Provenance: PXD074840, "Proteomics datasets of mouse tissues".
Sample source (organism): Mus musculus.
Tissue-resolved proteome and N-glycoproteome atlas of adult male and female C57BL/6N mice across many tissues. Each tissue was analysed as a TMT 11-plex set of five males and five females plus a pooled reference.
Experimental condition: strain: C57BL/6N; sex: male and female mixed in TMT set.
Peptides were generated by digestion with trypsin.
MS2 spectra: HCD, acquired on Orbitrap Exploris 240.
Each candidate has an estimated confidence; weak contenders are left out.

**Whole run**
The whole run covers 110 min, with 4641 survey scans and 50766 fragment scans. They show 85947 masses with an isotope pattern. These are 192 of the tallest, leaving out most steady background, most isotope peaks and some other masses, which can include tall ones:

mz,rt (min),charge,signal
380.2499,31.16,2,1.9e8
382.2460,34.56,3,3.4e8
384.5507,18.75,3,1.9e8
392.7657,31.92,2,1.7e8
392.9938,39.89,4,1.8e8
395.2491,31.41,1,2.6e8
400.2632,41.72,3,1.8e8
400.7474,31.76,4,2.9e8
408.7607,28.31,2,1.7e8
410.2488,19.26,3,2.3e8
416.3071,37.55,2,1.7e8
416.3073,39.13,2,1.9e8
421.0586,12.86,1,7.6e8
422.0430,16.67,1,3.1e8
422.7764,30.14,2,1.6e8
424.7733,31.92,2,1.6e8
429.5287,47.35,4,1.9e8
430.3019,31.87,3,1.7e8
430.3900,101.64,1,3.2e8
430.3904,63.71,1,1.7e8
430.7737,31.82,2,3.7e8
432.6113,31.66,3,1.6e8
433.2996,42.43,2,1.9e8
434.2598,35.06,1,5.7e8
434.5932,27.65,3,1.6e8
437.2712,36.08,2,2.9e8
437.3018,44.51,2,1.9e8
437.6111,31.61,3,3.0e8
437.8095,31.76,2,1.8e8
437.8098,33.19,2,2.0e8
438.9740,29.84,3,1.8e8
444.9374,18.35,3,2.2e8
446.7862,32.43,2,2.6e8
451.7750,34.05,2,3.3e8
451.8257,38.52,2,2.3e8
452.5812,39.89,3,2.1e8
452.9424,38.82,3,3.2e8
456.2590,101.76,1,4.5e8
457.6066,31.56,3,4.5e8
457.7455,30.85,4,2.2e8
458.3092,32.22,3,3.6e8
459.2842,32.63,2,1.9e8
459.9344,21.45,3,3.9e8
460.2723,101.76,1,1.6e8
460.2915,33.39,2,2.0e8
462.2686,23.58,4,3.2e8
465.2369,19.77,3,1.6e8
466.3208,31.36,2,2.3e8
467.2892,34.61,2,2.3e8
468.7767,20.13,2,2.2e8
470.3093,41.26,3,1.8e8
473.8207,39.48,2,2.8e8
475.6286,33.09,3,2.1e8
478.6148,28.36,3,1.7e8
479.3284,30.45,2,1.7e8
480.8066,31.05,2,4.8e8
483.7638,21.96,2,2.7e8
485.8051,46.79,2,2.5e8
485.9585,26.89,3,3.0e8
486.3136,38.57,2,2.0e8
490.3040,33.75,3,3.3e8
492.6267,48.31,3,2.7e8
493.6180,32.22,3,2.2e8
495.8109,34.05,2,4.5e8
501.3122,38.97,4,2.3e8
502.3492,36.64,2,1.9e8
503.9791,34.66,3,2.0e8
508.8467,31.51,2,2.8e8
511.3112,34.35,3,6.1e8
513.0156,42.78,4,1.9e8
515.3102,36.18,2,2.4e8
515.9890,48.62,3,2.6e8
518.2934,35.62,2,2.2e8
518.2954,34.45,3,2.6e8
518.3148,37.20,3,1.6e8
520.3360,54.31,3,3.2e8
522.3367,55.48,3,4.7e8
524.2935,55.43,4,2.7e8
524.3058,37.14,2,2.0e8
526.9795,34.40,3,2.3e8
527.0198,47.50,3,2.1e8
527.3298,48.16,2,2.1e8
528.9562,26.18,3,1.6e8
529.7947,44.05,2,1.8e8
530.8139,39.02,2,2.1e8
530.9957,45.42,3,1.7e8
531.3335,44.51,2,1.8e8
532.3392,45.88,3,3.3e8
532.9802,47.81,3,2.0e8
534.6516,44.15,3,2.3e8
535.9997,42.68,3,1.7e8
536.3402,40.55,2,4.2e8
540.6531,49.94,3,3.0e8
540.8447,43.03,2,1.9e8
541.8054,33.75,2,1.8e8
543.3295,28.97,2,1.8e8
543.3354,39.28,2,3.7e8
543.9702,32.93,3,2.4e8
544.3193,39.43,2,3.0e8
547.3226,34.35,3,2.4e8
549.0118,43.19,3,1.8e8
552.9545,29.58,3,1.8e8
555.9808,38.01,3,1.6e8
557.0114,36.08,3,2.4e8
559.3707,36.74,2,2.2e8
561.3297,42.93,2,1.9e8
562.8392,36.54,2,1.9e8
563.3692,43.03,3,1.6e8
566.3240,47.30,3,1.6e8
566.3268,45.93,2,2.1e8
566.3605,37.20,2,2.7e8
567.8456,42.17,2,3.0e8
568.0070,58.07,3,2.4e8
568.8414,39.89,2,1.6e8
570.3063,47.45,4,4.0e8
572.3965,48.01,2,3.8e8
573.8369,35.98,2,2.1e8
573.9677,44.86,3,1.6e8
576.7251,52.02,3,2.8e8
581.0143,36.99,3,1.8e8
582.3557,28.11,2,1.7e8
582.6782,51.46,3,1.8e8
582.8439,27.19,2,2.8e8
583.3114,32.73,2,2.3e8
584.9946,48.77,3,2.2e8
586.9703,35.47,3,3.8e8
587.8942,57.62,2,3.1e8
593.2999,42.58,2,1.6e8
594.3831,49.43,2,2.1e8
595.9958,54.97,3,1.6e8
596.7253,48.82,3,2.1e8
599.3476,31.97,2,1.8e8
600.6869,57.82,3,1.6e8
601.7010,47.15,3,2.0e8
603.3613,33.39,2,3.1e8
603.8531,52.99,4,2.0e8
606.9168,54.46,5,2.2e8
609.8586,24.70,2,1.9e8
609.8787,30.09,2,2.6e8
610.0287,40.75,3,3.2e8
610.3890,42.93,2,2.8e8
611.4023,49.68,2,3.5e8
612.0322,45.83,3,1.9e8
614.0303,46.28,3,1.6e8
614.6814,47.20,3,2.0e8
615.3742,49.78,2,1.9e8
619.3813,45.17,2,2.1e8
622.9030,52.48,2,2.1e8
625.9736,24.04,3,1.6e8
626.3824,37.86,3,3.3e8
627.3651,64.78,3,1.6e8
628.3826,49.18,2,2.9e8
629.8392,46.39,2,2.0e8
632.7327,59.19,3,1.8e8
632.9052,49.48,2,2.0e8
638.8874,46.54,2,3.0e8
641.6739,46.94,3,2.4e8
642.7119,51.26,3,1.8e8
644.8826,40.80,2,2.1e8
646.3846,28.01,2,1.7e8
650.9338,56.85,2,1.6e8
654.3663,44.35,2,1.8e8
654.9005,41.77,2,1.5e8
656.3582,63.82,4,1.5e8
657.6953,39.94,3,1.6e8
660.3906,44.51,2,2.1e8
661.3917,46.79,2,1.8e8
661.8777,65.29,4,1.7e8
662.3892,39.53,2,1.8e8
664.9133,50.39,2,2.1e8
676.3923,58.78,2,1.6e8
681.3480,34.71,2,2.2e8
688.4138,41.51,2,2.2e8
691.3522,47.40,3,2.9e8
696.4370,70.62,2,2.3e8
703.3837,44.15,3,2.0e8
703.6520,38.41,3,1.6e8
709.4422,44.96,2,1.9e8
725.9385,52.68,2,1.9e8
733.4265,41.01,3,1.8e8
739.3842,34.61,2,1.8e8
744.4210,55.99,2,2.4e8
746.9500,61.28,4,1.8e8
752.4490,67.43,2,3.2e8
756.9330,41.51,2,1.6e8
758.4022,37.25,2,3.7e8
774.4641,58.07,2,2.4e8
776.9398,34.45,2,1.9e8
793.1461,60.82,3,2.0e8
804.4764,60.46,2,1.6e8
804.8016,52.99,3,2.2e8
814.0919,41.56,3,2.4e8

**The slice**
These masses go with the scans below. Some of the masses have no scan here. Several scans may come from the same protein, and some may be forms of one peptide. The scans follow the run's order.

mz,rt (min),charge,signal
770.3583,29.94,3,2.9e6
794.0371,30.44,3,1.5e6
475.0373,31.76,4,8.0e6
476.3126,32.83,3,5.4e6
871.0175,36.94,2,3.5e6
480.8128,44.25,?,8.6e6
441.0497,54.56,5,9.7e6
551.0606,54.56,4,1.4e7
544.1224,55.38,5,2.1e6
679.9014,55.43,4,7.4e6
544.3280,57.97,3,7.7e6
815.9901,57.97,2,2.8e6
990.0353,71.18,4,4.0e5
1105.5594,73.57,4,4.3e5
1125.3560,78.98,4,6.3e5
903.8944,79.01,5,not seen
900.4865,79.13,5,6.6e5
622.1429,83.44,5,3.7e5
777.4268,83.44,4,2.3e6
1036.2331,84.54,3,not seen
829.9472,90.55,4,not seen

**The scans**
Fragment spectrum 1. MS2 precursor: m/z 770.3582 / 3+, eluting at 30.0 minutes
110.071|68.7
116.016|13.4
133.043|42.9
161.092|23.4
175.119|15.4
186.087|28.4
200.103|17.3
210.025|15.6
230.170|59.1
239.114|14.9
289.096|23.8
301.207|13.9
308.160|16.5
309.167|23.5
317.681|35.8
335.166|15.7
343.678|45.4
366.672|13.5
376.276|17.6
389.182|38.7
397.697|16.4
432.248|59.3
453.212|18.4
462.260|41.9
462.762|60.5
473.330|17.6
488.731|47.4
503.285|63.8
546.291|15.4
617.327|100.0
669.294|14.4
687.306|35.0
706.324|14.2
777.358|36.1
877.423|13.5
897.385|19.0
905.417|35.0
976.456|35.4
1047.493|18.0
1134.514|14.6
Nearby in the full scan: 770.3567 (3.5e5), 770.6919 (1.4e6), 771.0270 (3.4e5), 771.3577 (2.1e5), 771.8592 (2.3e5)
Proposed peptide: [TMT6plex]-AMANC[Carbamidomethyl]QAAQGQYVHTGSSGAA
Confidence: confident
Alternative assignments: none close
Assigned peaks: 161.092: y2, 687.306: y8, 1134.514: y12, 301.207: b1, 432.248: b2, 503.285: b3, 617.327: b4, 777.358: b5, 905.417: b6, 976.456: b7, 1047.493: b8, 200.103: y3-H2O, 669.294: y8-H2O, 877.423: a6, 186.087: AN internal, 239.114: HT internal, 289.096: C[Carbamidomethyl]Q internal, 110.071: H immonium, 133.043: C(cam) immonium, 230.170: tag ion

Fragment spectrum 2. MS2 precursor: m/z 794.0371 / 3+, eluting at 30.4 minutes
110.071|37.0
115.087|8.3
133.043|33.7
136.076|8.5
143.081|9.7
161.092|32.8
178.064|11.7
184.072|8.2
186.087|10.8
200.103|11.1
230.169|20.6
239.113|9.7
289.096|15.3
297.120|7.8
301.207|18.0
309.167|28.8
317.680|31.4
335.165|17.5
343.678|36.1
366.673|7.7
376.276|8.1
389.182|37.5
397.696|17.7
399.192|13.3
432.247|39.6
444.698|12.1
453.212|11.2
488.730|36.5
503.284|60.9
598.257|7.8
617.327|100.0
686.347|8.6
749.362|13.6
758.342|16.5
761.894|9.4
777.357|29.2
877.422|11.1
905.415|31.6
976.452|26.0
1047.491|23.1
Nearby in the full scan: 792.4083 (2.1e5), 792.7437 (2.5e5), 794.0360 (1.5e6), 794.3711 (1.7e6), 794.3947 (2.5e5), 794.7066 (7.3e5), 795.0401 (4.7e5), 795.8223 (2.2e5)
Against scan 1, this peptide measures about 71.04 Da heavier. The peaks in common include that scan's b2, b3, b4, b5, b6, b7, b8 and y2. Moved by the same mass: that scan's y8 to 758.342 (y9 here).
Proposed peptide: [TMT6plex]-AMANC[Carbamidomethyl]QAAQGQYVHTGSSGAAA
Confidence: fairly confident
Alternative assignments: none close
Assigned peaks: 161.092: y2, 758.342: y9, 301.207: b1, 432.247: b2, 503.284: b3, 617.327: b4, 777.357: b5, 905.415: b6, 976.452: b7, 1047.491: b8, 143.081: y2-H2O, 749.362: a5, 877.422: a6, 186.087: AN internal, 200.103: QA internal, 239.113: HT internal, 289.096: C[Carbamidomethyl]Q internal, 110.071: H immonium, 133.043: C(cam) immonium, 136.076: Y immonium, 230.169: tag ion

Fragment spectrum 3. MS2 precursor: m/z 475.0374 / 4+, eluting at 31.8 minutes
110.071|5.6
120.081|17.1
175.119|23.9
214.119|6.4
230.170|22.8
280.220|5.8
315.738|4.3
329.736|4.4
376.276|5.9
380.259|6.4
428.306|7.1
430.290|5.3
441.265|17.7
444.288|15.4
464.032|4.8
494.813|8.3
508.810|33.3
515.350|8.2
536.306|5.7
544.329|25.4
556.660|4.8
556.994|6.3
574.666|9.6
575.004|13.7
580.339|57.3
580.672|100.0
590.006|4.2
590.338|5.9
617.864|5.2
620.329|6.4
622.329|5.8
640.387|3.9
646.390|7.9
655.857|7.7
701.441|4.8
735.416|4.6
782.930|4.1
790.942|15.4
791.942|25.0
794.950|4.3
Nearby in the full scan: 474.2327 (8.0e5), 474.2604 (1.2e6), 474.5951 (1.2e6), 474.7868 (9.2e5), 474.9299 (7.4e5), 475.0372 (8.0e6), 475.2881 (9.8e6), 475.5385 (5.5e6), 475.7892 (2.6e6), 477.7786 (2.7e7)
Proposed peptide: [TMT6plex]-K[TMT6plex]ATQEAFMK[TMT6plex]R
Confidence: confident
Alternative assignments: none close
Assigned peaks: 175.119: y1, 441.265: y5^2+, 655.857: y9^2+, 329.736: b2^2+, 380.259: b3^2+, 444.288: b4^2+, 508.810: b5^2+, 544.329: b6^2+, 617.864: b7^2+, 515.350: y2-NH3, 646.390: y3-NH3, 120.081: F immonium, 230.170: tag ion

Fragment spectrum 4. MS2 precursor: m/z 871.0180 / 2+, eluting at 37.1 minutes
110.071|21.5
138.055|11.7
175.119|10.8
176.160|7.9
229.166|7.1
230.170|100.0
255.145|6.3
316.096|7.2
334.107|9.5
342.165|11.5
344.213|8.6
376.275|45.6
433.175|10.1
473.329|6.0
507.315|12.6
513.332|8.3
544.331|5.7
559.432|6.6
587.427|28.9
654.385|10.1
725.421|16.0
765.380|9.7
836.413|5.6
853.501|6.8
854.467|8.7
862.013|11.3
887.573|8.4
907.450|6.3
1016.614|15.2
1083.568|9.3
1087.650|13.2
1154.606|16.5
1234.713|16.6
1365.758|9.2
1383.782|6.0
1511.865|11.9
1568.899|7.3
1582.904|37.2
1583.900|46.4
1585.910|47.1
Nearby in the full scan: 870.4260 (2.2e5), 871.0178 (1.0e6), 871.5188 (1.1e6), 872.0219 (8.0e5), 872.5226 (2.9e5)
Proposed peptide: [TMT6plex]-K[TMT6plex]ATQEAFMK[TMT6plex]
Confidence: confident
Alternative assignments: none close
Assigned peaks: 376.275: y1, 507.315: y2, 654.385: y3, 725.421: y4, 854.467: y5, 1083.568: y7, 1154.606: y8, 587.427: b1, 887.573: b4, 1016.614: b5, 1087.650: b6, 544.331: b6^2+, 1234.713: b7, 1365.758: b8, 559.432: a1, 862.013: precursor-H2O^2+, 230.170: tag ion

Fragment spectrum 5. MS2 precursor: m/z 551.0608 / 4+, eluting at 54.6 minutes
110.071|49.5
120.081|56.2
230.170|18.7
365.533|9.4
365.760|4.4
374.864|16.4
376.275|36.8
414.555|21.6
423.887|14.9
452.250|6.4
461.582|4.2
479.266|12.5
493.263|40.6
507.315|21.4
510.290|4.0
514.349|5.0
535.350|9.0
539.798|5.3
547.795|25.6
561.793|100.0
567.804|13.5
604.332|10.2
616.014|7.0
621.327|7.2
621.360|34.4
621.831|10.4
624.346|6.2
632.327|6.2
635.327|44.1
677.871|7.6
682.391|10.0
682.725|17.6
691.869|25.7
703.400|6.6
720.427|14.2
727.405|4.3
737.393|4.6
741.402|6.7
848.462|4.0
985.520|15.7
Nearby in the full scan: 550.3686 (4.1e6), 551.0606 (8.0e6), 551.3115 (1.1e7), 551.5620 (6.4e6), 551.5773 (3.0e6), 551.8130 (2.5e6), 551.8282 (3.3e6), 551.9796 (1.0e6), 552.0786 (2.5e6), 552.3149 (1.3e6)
Proposed peptide: [TMT6plex]-FREWHHFLVVNMK[TMT6plex]
Confidence: confident
Alternative assignments: none close
Assigned peaks: 376.275: y1, 507.315: y2, 621.360: y3, 720.427: y4, 848.462: b4, 985.520: b5, 493.263: b5^2+, 561.793: b6^2+, 374.864: b6^3+, 635.327: b7^2+, 423.887: b7^3+, 691.869: b8^2+, 461.582: b8^3+, 741.402: b9^2+, 604.332: y3-NH3, 703.400: y4-NH3, 110.071: H immonium, 120.081: F immonium, 230.170: tag ion

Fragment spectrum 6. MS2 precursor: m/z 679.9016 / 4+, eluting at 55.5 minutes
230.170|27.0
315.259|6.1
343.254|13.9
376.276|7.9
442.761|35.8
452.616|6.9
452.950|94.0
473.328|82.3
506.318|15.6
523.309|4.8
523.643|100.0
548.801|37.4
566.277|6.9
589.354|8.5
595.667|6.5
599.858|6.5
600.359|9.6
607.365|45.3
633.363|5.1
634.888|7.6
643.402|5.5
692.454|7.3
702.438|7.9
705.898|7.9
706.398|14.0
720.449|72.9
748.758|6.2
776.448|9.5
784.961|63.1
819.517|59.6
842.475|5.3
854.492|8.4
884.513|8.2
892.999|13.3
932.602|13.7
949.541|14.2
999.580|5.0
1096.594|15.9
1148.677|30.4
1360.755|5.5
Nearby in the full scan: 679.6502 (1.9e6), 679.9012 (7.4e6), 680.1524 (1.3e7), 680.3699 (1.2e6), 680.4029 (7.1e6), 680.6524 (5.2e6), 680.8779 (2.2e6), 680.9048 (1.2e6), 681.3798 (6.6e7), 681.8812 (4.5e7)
Proposed peptide: [TMT6plex]-LYTLVLTDPDAPSRK[TMT6plex]DPK[TMT6plex]
Confidence: confident
Alternative assignments: none close
Assigned peaks: 376.276: y1, 473.328: y2, 643.402: y7^2+, 452.950: y8^3+, 784.961: y10^2+, 523.643: y10^3+, 842.475: y11^2+, 892.999: y12^2+, 595.667: y12^3+, 949.541: y13^2+, 633.363: y13^3+, 343.254: b1, 506.318: b2, 607.365: b3, 720.449: b4, 819.517: b5, 932.602: b6, 1148.677: b8, 1360.755: b10, 748.758: b16^3+, 634.888: y7-NH3^2+, 776.448: y10-NH3^2+, 589.354: b3-H2O, 702.438: b4-H2O, 315.259: a1, 692.454: a4, 230.170: tag ion

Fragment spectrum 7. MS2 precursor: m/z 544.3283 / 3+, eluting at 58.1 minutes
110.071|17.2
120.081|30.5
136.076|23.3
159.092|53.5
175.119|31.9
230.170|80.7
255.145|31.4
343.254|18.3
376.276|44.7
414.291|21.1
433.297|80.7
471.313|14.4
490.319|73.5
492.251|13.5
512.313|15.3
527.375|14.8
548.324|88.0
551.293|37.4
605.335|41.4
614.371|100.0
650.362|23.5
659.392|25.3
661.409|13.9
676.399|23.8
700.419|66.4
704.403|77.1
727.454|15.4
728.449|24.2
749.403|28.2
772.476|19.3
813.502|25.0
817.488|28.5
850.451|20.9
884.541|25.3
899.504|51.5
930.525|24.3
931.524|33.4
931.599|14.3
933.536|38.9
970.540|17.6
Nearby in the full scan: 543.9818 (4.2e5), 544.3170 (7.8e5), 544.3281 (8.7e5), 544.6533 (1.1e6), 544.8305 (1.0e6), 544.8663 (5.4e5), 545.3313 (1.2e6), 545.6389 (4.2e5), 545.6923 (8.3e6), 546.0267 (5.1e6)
Proposed peptide: [TMT6plex]-LQASALAAWGGK[TMT6plex]
Confidence: confident
Alternative assignments: none close
Assigned peaks: 376.276: y1, 433.297: y2, 490.319: y3, 676.399: y4, 343.254: b1, 471.313: b2, 700.419: b5, 813.502: b6, 884.541: b7, 159.092: W immonium, 230.170: tag ion

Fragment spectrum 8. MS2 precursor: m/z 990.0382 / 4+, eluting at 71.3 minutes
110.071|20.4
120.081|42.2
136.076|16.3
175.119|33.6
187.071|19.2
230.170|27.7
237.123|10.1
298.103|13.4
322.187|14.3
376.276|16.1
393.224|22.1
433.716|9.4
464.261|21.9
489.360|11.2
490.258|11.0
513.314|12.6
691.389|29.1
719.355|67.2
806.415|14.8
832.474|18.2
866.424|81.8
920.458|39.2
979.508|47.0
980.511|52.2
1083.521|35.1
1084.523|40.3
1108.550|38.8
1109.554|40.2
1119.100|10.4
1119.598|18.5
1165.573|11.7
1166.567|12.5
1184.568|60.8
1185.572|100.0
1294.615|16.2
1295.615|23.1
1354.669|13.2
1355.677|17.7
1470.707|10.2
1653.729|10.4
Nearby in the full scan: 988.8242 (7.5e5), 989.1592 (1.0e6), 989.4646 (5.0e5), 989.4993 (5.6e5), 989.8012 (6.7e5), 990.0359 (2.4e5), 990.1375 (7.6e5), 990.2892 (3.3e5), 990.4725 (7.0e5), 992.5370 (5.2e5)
Proposed peptide: [TMT6plex]-SFQHLLQTLNRPDSELQLSTGNGLFVNNDLK[TMT6plex]
Confidence: tentative
Alternative assignments: none close
Assigned peaks: 376.276: y1, 489.360: y2, 832.474: y5, 1119.100: b17^2+, 110.071: H immonium, 120.081: F immonium, 230.170: tag ion, 1119.598: b17^2+ isotope

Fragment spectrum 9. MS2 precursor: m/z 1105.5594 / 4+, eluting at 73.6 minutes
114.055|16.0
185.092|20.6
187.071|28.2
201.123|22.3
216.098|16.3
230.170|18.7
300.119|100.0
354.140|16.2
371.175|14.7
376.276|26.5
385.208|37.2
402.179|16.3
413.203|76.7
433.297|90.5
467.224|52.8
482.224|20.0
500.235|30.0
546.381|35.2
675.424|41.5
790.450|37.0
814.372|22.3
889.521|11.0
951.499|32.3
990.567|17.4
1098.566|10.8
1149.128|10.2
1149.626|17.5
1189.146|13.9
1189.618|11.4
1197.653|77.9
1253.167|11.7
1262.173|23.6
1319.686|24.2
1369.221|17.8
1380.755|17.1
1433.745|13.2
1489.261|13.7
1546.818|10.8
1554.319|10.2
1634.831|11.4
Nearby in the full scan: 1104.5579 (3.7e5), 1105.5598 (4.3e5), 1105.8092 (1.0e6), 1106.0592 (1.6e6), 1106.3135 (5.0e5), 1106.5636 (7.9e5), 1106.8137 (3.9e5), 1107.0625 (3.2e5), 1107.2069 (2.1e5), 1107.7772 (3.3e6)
Proposed peptide: [Acetyl]-AADISQWAGPLC[Carbamidomethyl]LQEVDEPPQHALRVDYAGVTVDELGK[TMT6plex]
Confidence: confident
Alternative assignments: none close
Assigned peaks: 376.276: y1, 433.297: y2, 546.381: y3, 675.424: y4, 790.450: y5, 889.521: y6, 990.567: y7, 1380.755: y11, 1149.128: y19^2+, 1197.653: y20^2+, 1262.173: y21^2+, 1319.686: y22^2+, 1369.221: y23^2+, 1433.745: y24^2+, 1554.319: y26^2+, 114.055: b1, 185.092: b2, 300.119: b3, 413.203: b4, 500.235: b5, 814.372: b7, 1189.146: y20-NH3^2+, 1253.167: y21-H2O^2+, 1489.261: y25-NH3^2+, 482.224: b5-H2O, 385.208: a4, 187.071: AD internal, 201.123: IS internal, 216.098: SQ internal, 371.175: PLC[Carbamidomethyl] internal, 402.179: SQW internal, 230.170: tag ion, 1149.626: y19^2+ isotope

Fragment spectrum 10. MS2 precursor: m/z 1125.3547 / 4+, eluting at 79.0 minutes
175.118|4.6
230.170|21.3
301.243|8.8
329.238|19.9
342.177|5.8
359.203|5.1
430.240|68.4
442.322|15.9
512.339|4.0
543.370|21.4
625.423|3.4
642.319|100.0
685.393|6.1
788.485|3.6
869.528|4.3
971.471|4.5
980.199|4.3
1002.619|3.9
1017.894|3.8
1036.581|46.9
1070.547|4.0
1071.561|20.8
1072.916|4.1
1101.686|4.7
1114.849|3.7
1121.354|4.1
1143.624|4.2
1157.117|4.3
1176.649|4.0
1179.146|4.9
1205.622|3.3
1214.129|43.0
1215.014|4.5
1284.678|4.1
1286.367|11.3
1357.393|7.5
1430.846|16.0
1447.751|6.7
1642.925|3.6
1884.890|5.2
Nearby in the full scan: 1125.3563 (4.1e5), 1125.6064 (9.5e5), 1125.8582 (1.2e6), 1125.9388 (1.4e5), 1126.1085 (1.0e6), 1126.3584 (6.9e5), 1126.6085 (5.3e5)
Proposed peptide: [TMT6plex]-VLTPTQVMNRPSSISWDGLDPGK[TMT6plex]LYTLVLTDPDAPSR
Confidence: fairly confident
Alternative assignments: none close
Assigned peaks: 175.118: y1, 359.203: y3, 430.240: y4, 642.319: y6, 971.471: y9, 1070.547: y10, 1284.678: y12, 1447.751: y13, 1036.581: y17^2+, 1179.146: y20^2+, 329.238: b1, 442.322: b2, 543.370: b3, 869.528: b6, 685.393: b10^2+, 1071.561: b17^2+, 1214.129: b20^2+, 980.199: b23^3+, 1017.894: b24^3+, 1143.624: b27^3+, 1176.649: b28^3+, 1286.367: b31^3+, 342.177: y3-NH3, 1205.622: b20-NH3^2+, 301.243: a1, 512.339: PGK[TMT6plex] internal, 625.423: PGK[TMT6plex]L internal, 788.485: PGK[TMT6plex]LY internal, 230.170: tag ion

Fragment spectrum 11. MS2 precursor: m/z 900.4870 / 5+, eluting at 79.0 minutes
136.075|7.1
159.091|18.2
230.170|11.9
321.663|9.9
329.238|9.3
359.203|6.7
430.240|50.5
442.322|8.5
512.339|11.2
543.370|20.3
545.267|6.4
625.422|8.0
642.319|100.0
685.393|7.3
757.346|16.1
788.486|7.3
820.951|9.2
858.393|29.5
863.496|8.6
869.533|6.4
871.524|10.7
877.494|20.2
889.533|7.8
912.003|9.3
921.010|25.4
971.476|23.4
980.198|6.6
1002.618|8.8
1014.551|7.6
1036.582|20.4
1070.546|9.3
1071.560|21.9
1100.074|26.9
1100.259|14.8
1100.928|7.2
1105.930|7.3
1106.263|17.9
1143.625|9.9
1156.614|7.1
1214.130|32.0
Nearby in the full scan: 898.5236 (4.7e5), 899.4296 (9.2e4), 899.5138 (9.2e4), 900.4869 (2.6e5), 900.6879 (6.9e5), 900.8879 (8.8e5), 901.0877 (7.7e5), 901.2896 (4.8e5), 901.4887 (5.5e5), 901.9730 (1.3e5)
The same neutral mass as scan 10, in a different charge state and at about the same time. The peaks in common include scan 10's b23^3+, b27^3+, y3, y4, y6, y9, y10 and y17^2+.
Proposed peptide: [TMT6plex]-VLTPTQVMNRPSSISWDGLDPGK[TMT6plex]LYTLVLTDPDAPSR
Confidence: confident
Alternative assignments: none close
Assigned peaks: 359.203: y3, 430.240: y4, 545.267: y5, 642.319: y6, 321.663: y6^2+, 757.346: y7, 858.393: y8, 971.476: y9, 1070.546: y10, 1036.582: y17^2+, 329.238: b1, 442.322: b2, 543.370: b3, 869.533: b6, 685.393: b10^2+, 820.951: b13^2+, 877.494: b14^2+, 921.010: b15^2+, 1071.560: b17^2+, 1100.074: b18^2+, 1156.614: b19^2+, 1214.130: b20^2+, 980.198: b23^3+, 1105.930: b26^3+, 1143.625: b27^3+, 912.003: b15-H2O^2+, 512.339: PGK[TMT6plex] internal, 625.422: PGK[TMT6plex]L internal, 788.486: PGK[TMT6plex]LY internal, 889.533: PGK[TMT6plex]LYT internal, 136.075: Y immonium, 159.091: W immonium, 230.170: tag ion, 1106.263: b26^3+ isotope

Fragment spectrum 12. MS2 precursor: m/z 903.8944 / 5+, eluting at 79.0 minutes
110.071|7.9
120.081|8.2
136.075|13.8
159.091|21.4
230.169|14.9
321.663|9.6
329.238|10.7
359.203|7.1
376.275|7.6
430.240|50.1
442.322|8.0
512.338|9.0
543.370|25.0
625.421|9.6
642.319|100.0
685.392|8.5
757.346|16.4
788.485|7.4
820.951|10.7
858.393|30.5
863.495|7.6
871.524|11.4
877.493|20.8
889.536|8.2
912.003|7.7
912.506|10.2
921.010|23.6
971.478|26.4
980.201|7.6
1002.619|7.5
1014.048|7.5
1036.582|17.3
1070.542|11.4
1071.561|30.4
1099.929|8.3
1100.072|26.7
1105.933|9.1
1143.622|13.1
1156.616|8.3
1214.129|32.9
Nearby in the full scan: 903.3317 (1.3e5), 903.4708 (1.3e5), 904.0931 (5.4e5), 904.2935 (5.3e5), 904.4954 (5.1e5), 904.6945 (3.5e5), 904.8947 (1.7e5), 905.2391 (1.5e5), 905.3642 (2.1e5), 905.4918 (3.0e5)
Proposed peptide: [TMT6plex]-VLTPTQVMNRPSSISWDGLDP[Oxidation]GK[TMT6plex]LYTLVLTDPDAPSR via the M+1 peak
Confidence: fairly confident
Alternative assignments: none close
Assigned peaks: 359.203: y3, 430.240: y4, 642.319: y6, 321.663: y6^2+, 757.346: y7, 858.393: y8, 971.478: y9, 1070.542: y10, 329.238: b1, 442.322: b2, 543.370: b3, 685.392: b10^2+, 820.951: b13^2+, 877.493: b14^2+, 921.010: b15^2+, 1014.048: b16^2+, 1071.561: b17^2+, 1100.072: b18^2+, 1156.616: b19^2+, 1214.129: b20^2+, 912.003: b15-H2O^2+, 136.075: Y immonium, 159.091: W immonium, 230.169: tag ion, 912.506: b15-H2O^2+ isotope

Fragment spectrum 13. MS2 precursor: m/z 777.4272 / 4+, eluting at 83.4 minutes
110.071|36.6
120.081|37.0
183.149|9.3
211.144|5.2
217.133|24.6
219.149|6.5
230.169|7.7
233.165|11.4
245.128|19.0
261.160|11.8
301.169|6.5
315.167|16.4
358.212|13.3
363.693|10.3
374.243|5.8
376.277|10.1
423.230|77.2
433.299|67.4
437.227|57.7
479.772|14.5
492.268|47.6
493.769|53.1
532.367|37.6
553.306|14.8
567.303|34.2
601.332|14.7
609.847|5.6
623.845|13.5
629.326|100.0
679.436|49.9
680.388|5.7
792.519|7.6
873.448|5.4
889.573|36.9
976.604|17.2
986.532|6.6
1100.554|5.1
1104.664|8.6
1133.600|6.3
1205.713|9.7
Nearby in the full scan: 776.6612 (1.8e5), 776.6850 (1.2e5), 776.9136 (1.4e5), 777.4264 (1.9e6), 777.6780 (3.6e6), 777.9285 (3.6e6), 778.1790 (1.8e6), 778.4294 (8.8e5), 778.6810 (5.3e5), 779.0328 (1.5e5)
Proposed peptide: [TMT6plex]-FDHPFLFIIFEEHTQSPIFVGK[TMT6plex]
Confidence: tentative
Alternative assignments: [TMT6plex]-FDHPFLFIIFEEHTQSPLFVGK[TMT6plex] [tentative]
Assigned peaks for the first candidate: 376.277: y1, 433.299: y2, 532.367: y3, 679.436: y4, 792.519: y5, 889.573: y6, 976.604: y7, 1104.664: y8, 1205.713: y9, 492.268: b2, 629.326: b3, 315.167: b3^2+, 363.693: b4^2+, 873.448: b5, 437.227: b5^2+, 986.532: b6, 493.769: b6^2+, 1133.600: b7, 567.303: b7^2+, 623.845: b8^2+, 680.388: b9^2+, 1100.554: b16-H2O^2+, 601.332: a3, 183.149: PI-CO internal, 211.144: PI internal, 217.133: PF-CO internal, 233.165: FL-CO internal, 245.128: PF internal, 261.160: FL internal, 358.212: PFL internal, 374.243: LFI internal, 110.071: H immonium, 120.081: F immonium, 230.169: tag ion

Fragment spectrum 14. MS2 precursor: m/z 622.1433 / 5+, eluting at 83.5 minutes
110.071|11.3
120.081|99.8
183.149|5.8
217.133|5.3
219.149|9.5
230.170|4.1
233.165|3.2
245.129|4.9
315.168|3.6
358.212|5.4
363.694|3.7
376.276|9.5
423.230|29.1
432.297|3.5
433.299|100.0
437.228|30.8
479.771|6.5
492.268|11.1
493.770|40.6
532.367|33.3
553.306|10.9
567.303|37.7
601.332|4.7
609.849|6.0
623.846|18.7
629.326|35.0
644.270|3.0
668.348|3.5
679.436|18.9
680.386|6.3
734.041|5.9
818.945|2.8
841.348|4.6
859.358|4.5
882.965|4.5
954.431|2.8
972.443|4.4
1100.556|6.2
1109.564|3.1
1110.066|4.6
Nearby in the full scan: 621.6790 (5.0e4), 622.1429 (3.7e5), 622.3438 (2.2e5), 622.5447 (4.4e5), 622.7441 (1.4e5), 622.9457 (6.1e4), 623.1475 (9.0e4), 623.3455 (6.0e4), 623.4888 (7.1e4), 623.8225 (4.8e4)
Proposed peptide: [TMT6plex]-FDHPFLFIIFEEHTQSPIFVGK[TMT6plex]
Confidence: tentative
Alternative assignments: [TMT6plex]-FDHPFLFIIFEEHTQSPLFVGK[TMT6plex] [tentative]
Assigned peaks for the first candidate: 376.276: y1, 433.299: y2, 532.367: y3, 679.436: y4, 492.268: b2, 629.326: b3, 315.168: b3^2+, 363.694: b4^2+, 437.228: b5^2+, 493.770: b6^2+, 567.303: b7^2+, 623.846: b8^2+, 680.386: b9^2+, 882.965: b12^2+, 668.348: b14^3+, 1109.564: b16^2+, 1100.556: b16-H2O^2+, 601.332: a3, 217.133: PF-CO internal, 245.129: PF internal, 358.212: PFL internal, 110.071: H immonium, 120.081: F immonium, 230.170: tag ion, 1110.066: b16^2+ isotope

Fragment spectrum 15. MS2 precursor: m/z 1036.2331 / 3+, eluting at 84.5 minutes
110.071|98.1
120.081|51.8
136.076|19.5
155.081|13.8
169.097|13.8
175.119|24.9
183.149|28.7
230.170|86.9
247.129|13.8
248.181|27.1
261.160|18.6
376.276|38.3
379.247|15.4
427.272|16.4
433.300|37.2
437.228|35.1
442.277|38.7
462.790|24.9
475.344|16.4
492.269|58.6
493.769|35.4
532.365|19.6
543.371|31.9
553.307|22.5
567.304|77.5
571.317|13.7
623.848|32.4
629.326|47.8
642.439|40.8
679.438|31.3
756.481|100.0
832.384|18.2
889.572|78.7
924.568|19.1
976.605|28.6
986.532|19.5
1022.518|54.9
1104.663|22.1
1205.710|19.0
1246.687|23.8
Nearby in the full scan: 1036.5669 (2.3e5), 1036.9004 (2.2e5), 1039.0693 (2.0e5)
Proposed peptide: [TMT6plex]-FDHPFLFIIFEEHTQSPIFVGK[TMT6plex]
Confidence: tentative
Alternative assignments: [TMT6plex]-FDHPFLFIIFEEHTQSPLFVGK[TMT6plex] [tentative]
Assigned peaks for the first candidate: 376.276: y1, 433.300: y2, 532.365: y3, 679.438: y4, 889.572: y6, 976.605: y7, 1104.663: y8, 1205.710: y9, 492.269: b2, 629.326: b3, 437.228: b5^2+, 986.532: b6, 493.769: b6^2+, 567.304: b7^2+, 1246.687: b8, 623.848: b8^2+, 261.160: FL internal, 110.071: H immonium, 120.081: F immonium, 230.170: tag ion

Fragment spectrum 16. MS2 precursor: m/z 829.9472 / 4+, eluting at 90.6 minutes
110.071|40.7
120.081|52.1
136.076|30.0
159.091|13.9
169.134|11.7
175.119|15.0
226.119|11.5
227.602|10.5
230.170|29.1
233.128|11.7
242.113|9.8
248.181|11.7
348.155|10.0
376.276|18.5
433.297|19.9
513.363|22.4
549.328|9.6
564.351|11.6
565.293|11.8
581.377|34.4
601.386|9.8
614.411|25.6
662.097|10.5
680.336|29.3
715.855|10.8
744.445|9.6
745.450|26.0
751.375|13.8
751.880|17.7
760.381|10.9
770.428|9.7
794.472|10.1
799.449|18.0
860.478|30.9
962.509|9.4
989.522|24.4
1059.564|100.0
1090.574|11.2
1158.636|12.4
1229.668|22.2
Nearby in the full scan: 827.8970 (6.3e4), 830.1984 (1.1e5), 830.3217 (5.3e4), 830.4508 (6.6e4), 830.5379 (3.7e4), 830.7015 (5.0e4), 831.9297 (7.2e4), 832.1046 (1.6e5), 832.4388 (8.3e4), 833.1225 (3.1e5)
Proposed peptide: [TMT6plex]-AVLTMDETGTEAAAATVLLAVPYSMPPIVR
Confidence: fairly confident
Alternative assignments: none close
Assigned peaks: 175.119: y1, 581.377: y5, 799.449: y7, 962.509: y8, 1059.564: y9, 1158.636: y10, 1229.668: y11, 513.363: b3, 614.411: b4, 745.450: b5, 860.478: b6, 989.522: b7, 1090.574: b8, 564.351: y5-NH3, 348.155: PYS internal, 136.076: Y immonium, 230.170: tag ion

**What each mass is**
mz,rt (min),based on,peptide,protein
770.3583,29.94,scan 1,[TMT6plex]-AMANC[Carbamidomethyl]QAAQGQYVHTGSSGAA,Aldob
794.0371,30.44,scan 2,[TMT6plex]-AMANC[Carbamidomethyl]QAAQGQYVHTGSSGAAA,Aldob
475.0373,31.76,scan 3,[TMT6plex]-K[TMT6plex]ATQEAFMK[TMT6plex]R,Aldob
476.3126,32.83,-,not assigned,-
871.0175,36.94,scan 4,[TMT6plex]-K[TMT6plex]ATQEAFMK[TMT6plex],Aldob
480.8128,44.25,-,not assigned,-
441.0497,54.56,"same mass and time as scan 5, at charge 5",[TMT6plex]-FREWHHFLVVNMK[TMT6plex],Pebp1
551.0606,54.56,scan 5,[TMT6plex]-FREWHHFLVVNMK[TMT6plex],Pebp1
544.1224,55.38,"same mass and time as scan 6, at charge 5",[TMT6plex]-LYTLVLTDPDAPSRK[TMT6plex]DPK[TMT6plex],Pebp1
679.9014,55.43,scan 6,[TMT6plex]-LYTLVLTDPDAPSRK[TMT6plex]DPK[TMT6plex],Pebp1
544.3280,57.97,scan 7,[TMT6plex]-LQASALAAWGGK[TMT6plex],Aldob
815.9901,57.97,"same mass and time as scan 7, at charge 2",[TMT6plex]-LQASALAAWGGK[TMT6plex],Aldob
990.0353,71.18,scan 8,[TMT6plex]-SFQHLLQTLNRPDSELQLSTGNGLFVNNDLK[TMT6plex] (uncertain),"Serpina1d (or a close relative), if the peptide is right"
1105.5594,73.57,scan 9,[Acetyl]-AADISQWAGPLC[Carbamidomethyl]LQEVDEPPQHALRVDYAGVTVDELGK[TMT6plex],Pebp1
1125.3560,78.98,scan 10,[TMT6plex]-VLTPTQVMNRPSSISWDGLDPGK[TMT6plex]LYTLVLTDPDAPSR,Pebp1
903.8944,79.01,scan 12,[TMT6plex]-VLTPTQVMNRPSSISWDGLDP[Oxidation]GK[TMT6plex]LYTLVLTDPDAPSR via the M+1 peak,Pebp1
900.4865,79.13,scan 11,[TMT6plex]-VLTPTQVMNRPSSISWDGLDPGK[TMT6plex]LYTLVLTDPDAPSR,Pebp1
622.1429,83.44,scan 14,[TMT6plex]-FDHPFLFIIFEEHTQSPIFVGK[TMT6plex] (I or L uncertain),Serpina1d (or a close relative)
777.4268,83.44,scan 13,[TMT6plex]-FDHPFLFIIFEEHTQSPIFVGK[TMT6plex] (I or L uncertain),Serpina1d (or a close relative)
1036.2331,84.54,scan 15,[TMT6plex]-FDHPFLFIIFEEHTQSPIFVGK[TMT6plex] (I or L uncertain),Serpina1d (or a close relative)
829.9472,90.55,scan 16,[TMT6plex]-AVLTMDETGTEAAAATVLLAVPYSMPPIVR,a variant or close relative of Serpina1d

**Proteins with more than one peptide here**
- Scans 1, 2, 3, 4 and 7: 5 peptides of Fructose-bisphosphate aldolase B (Aldob, Q91Y97). These scans cover residues 306-317 and 322-353 of its 364 residues.
- Scans 5, 6, 9, 10, 11 and 12: 4 peptides of Phosphatidylethanolamine-binding protein 1 (Pebp1, P70296). These scans cover residues 2-93 of its 187 residues.
- Scans 13, 14, 15 and 16: 2 peptides of Alpha-1-antitrypsin 1-4 (Serpina1d, Q00897) or of its close relatives. Scan 8 may belong here too.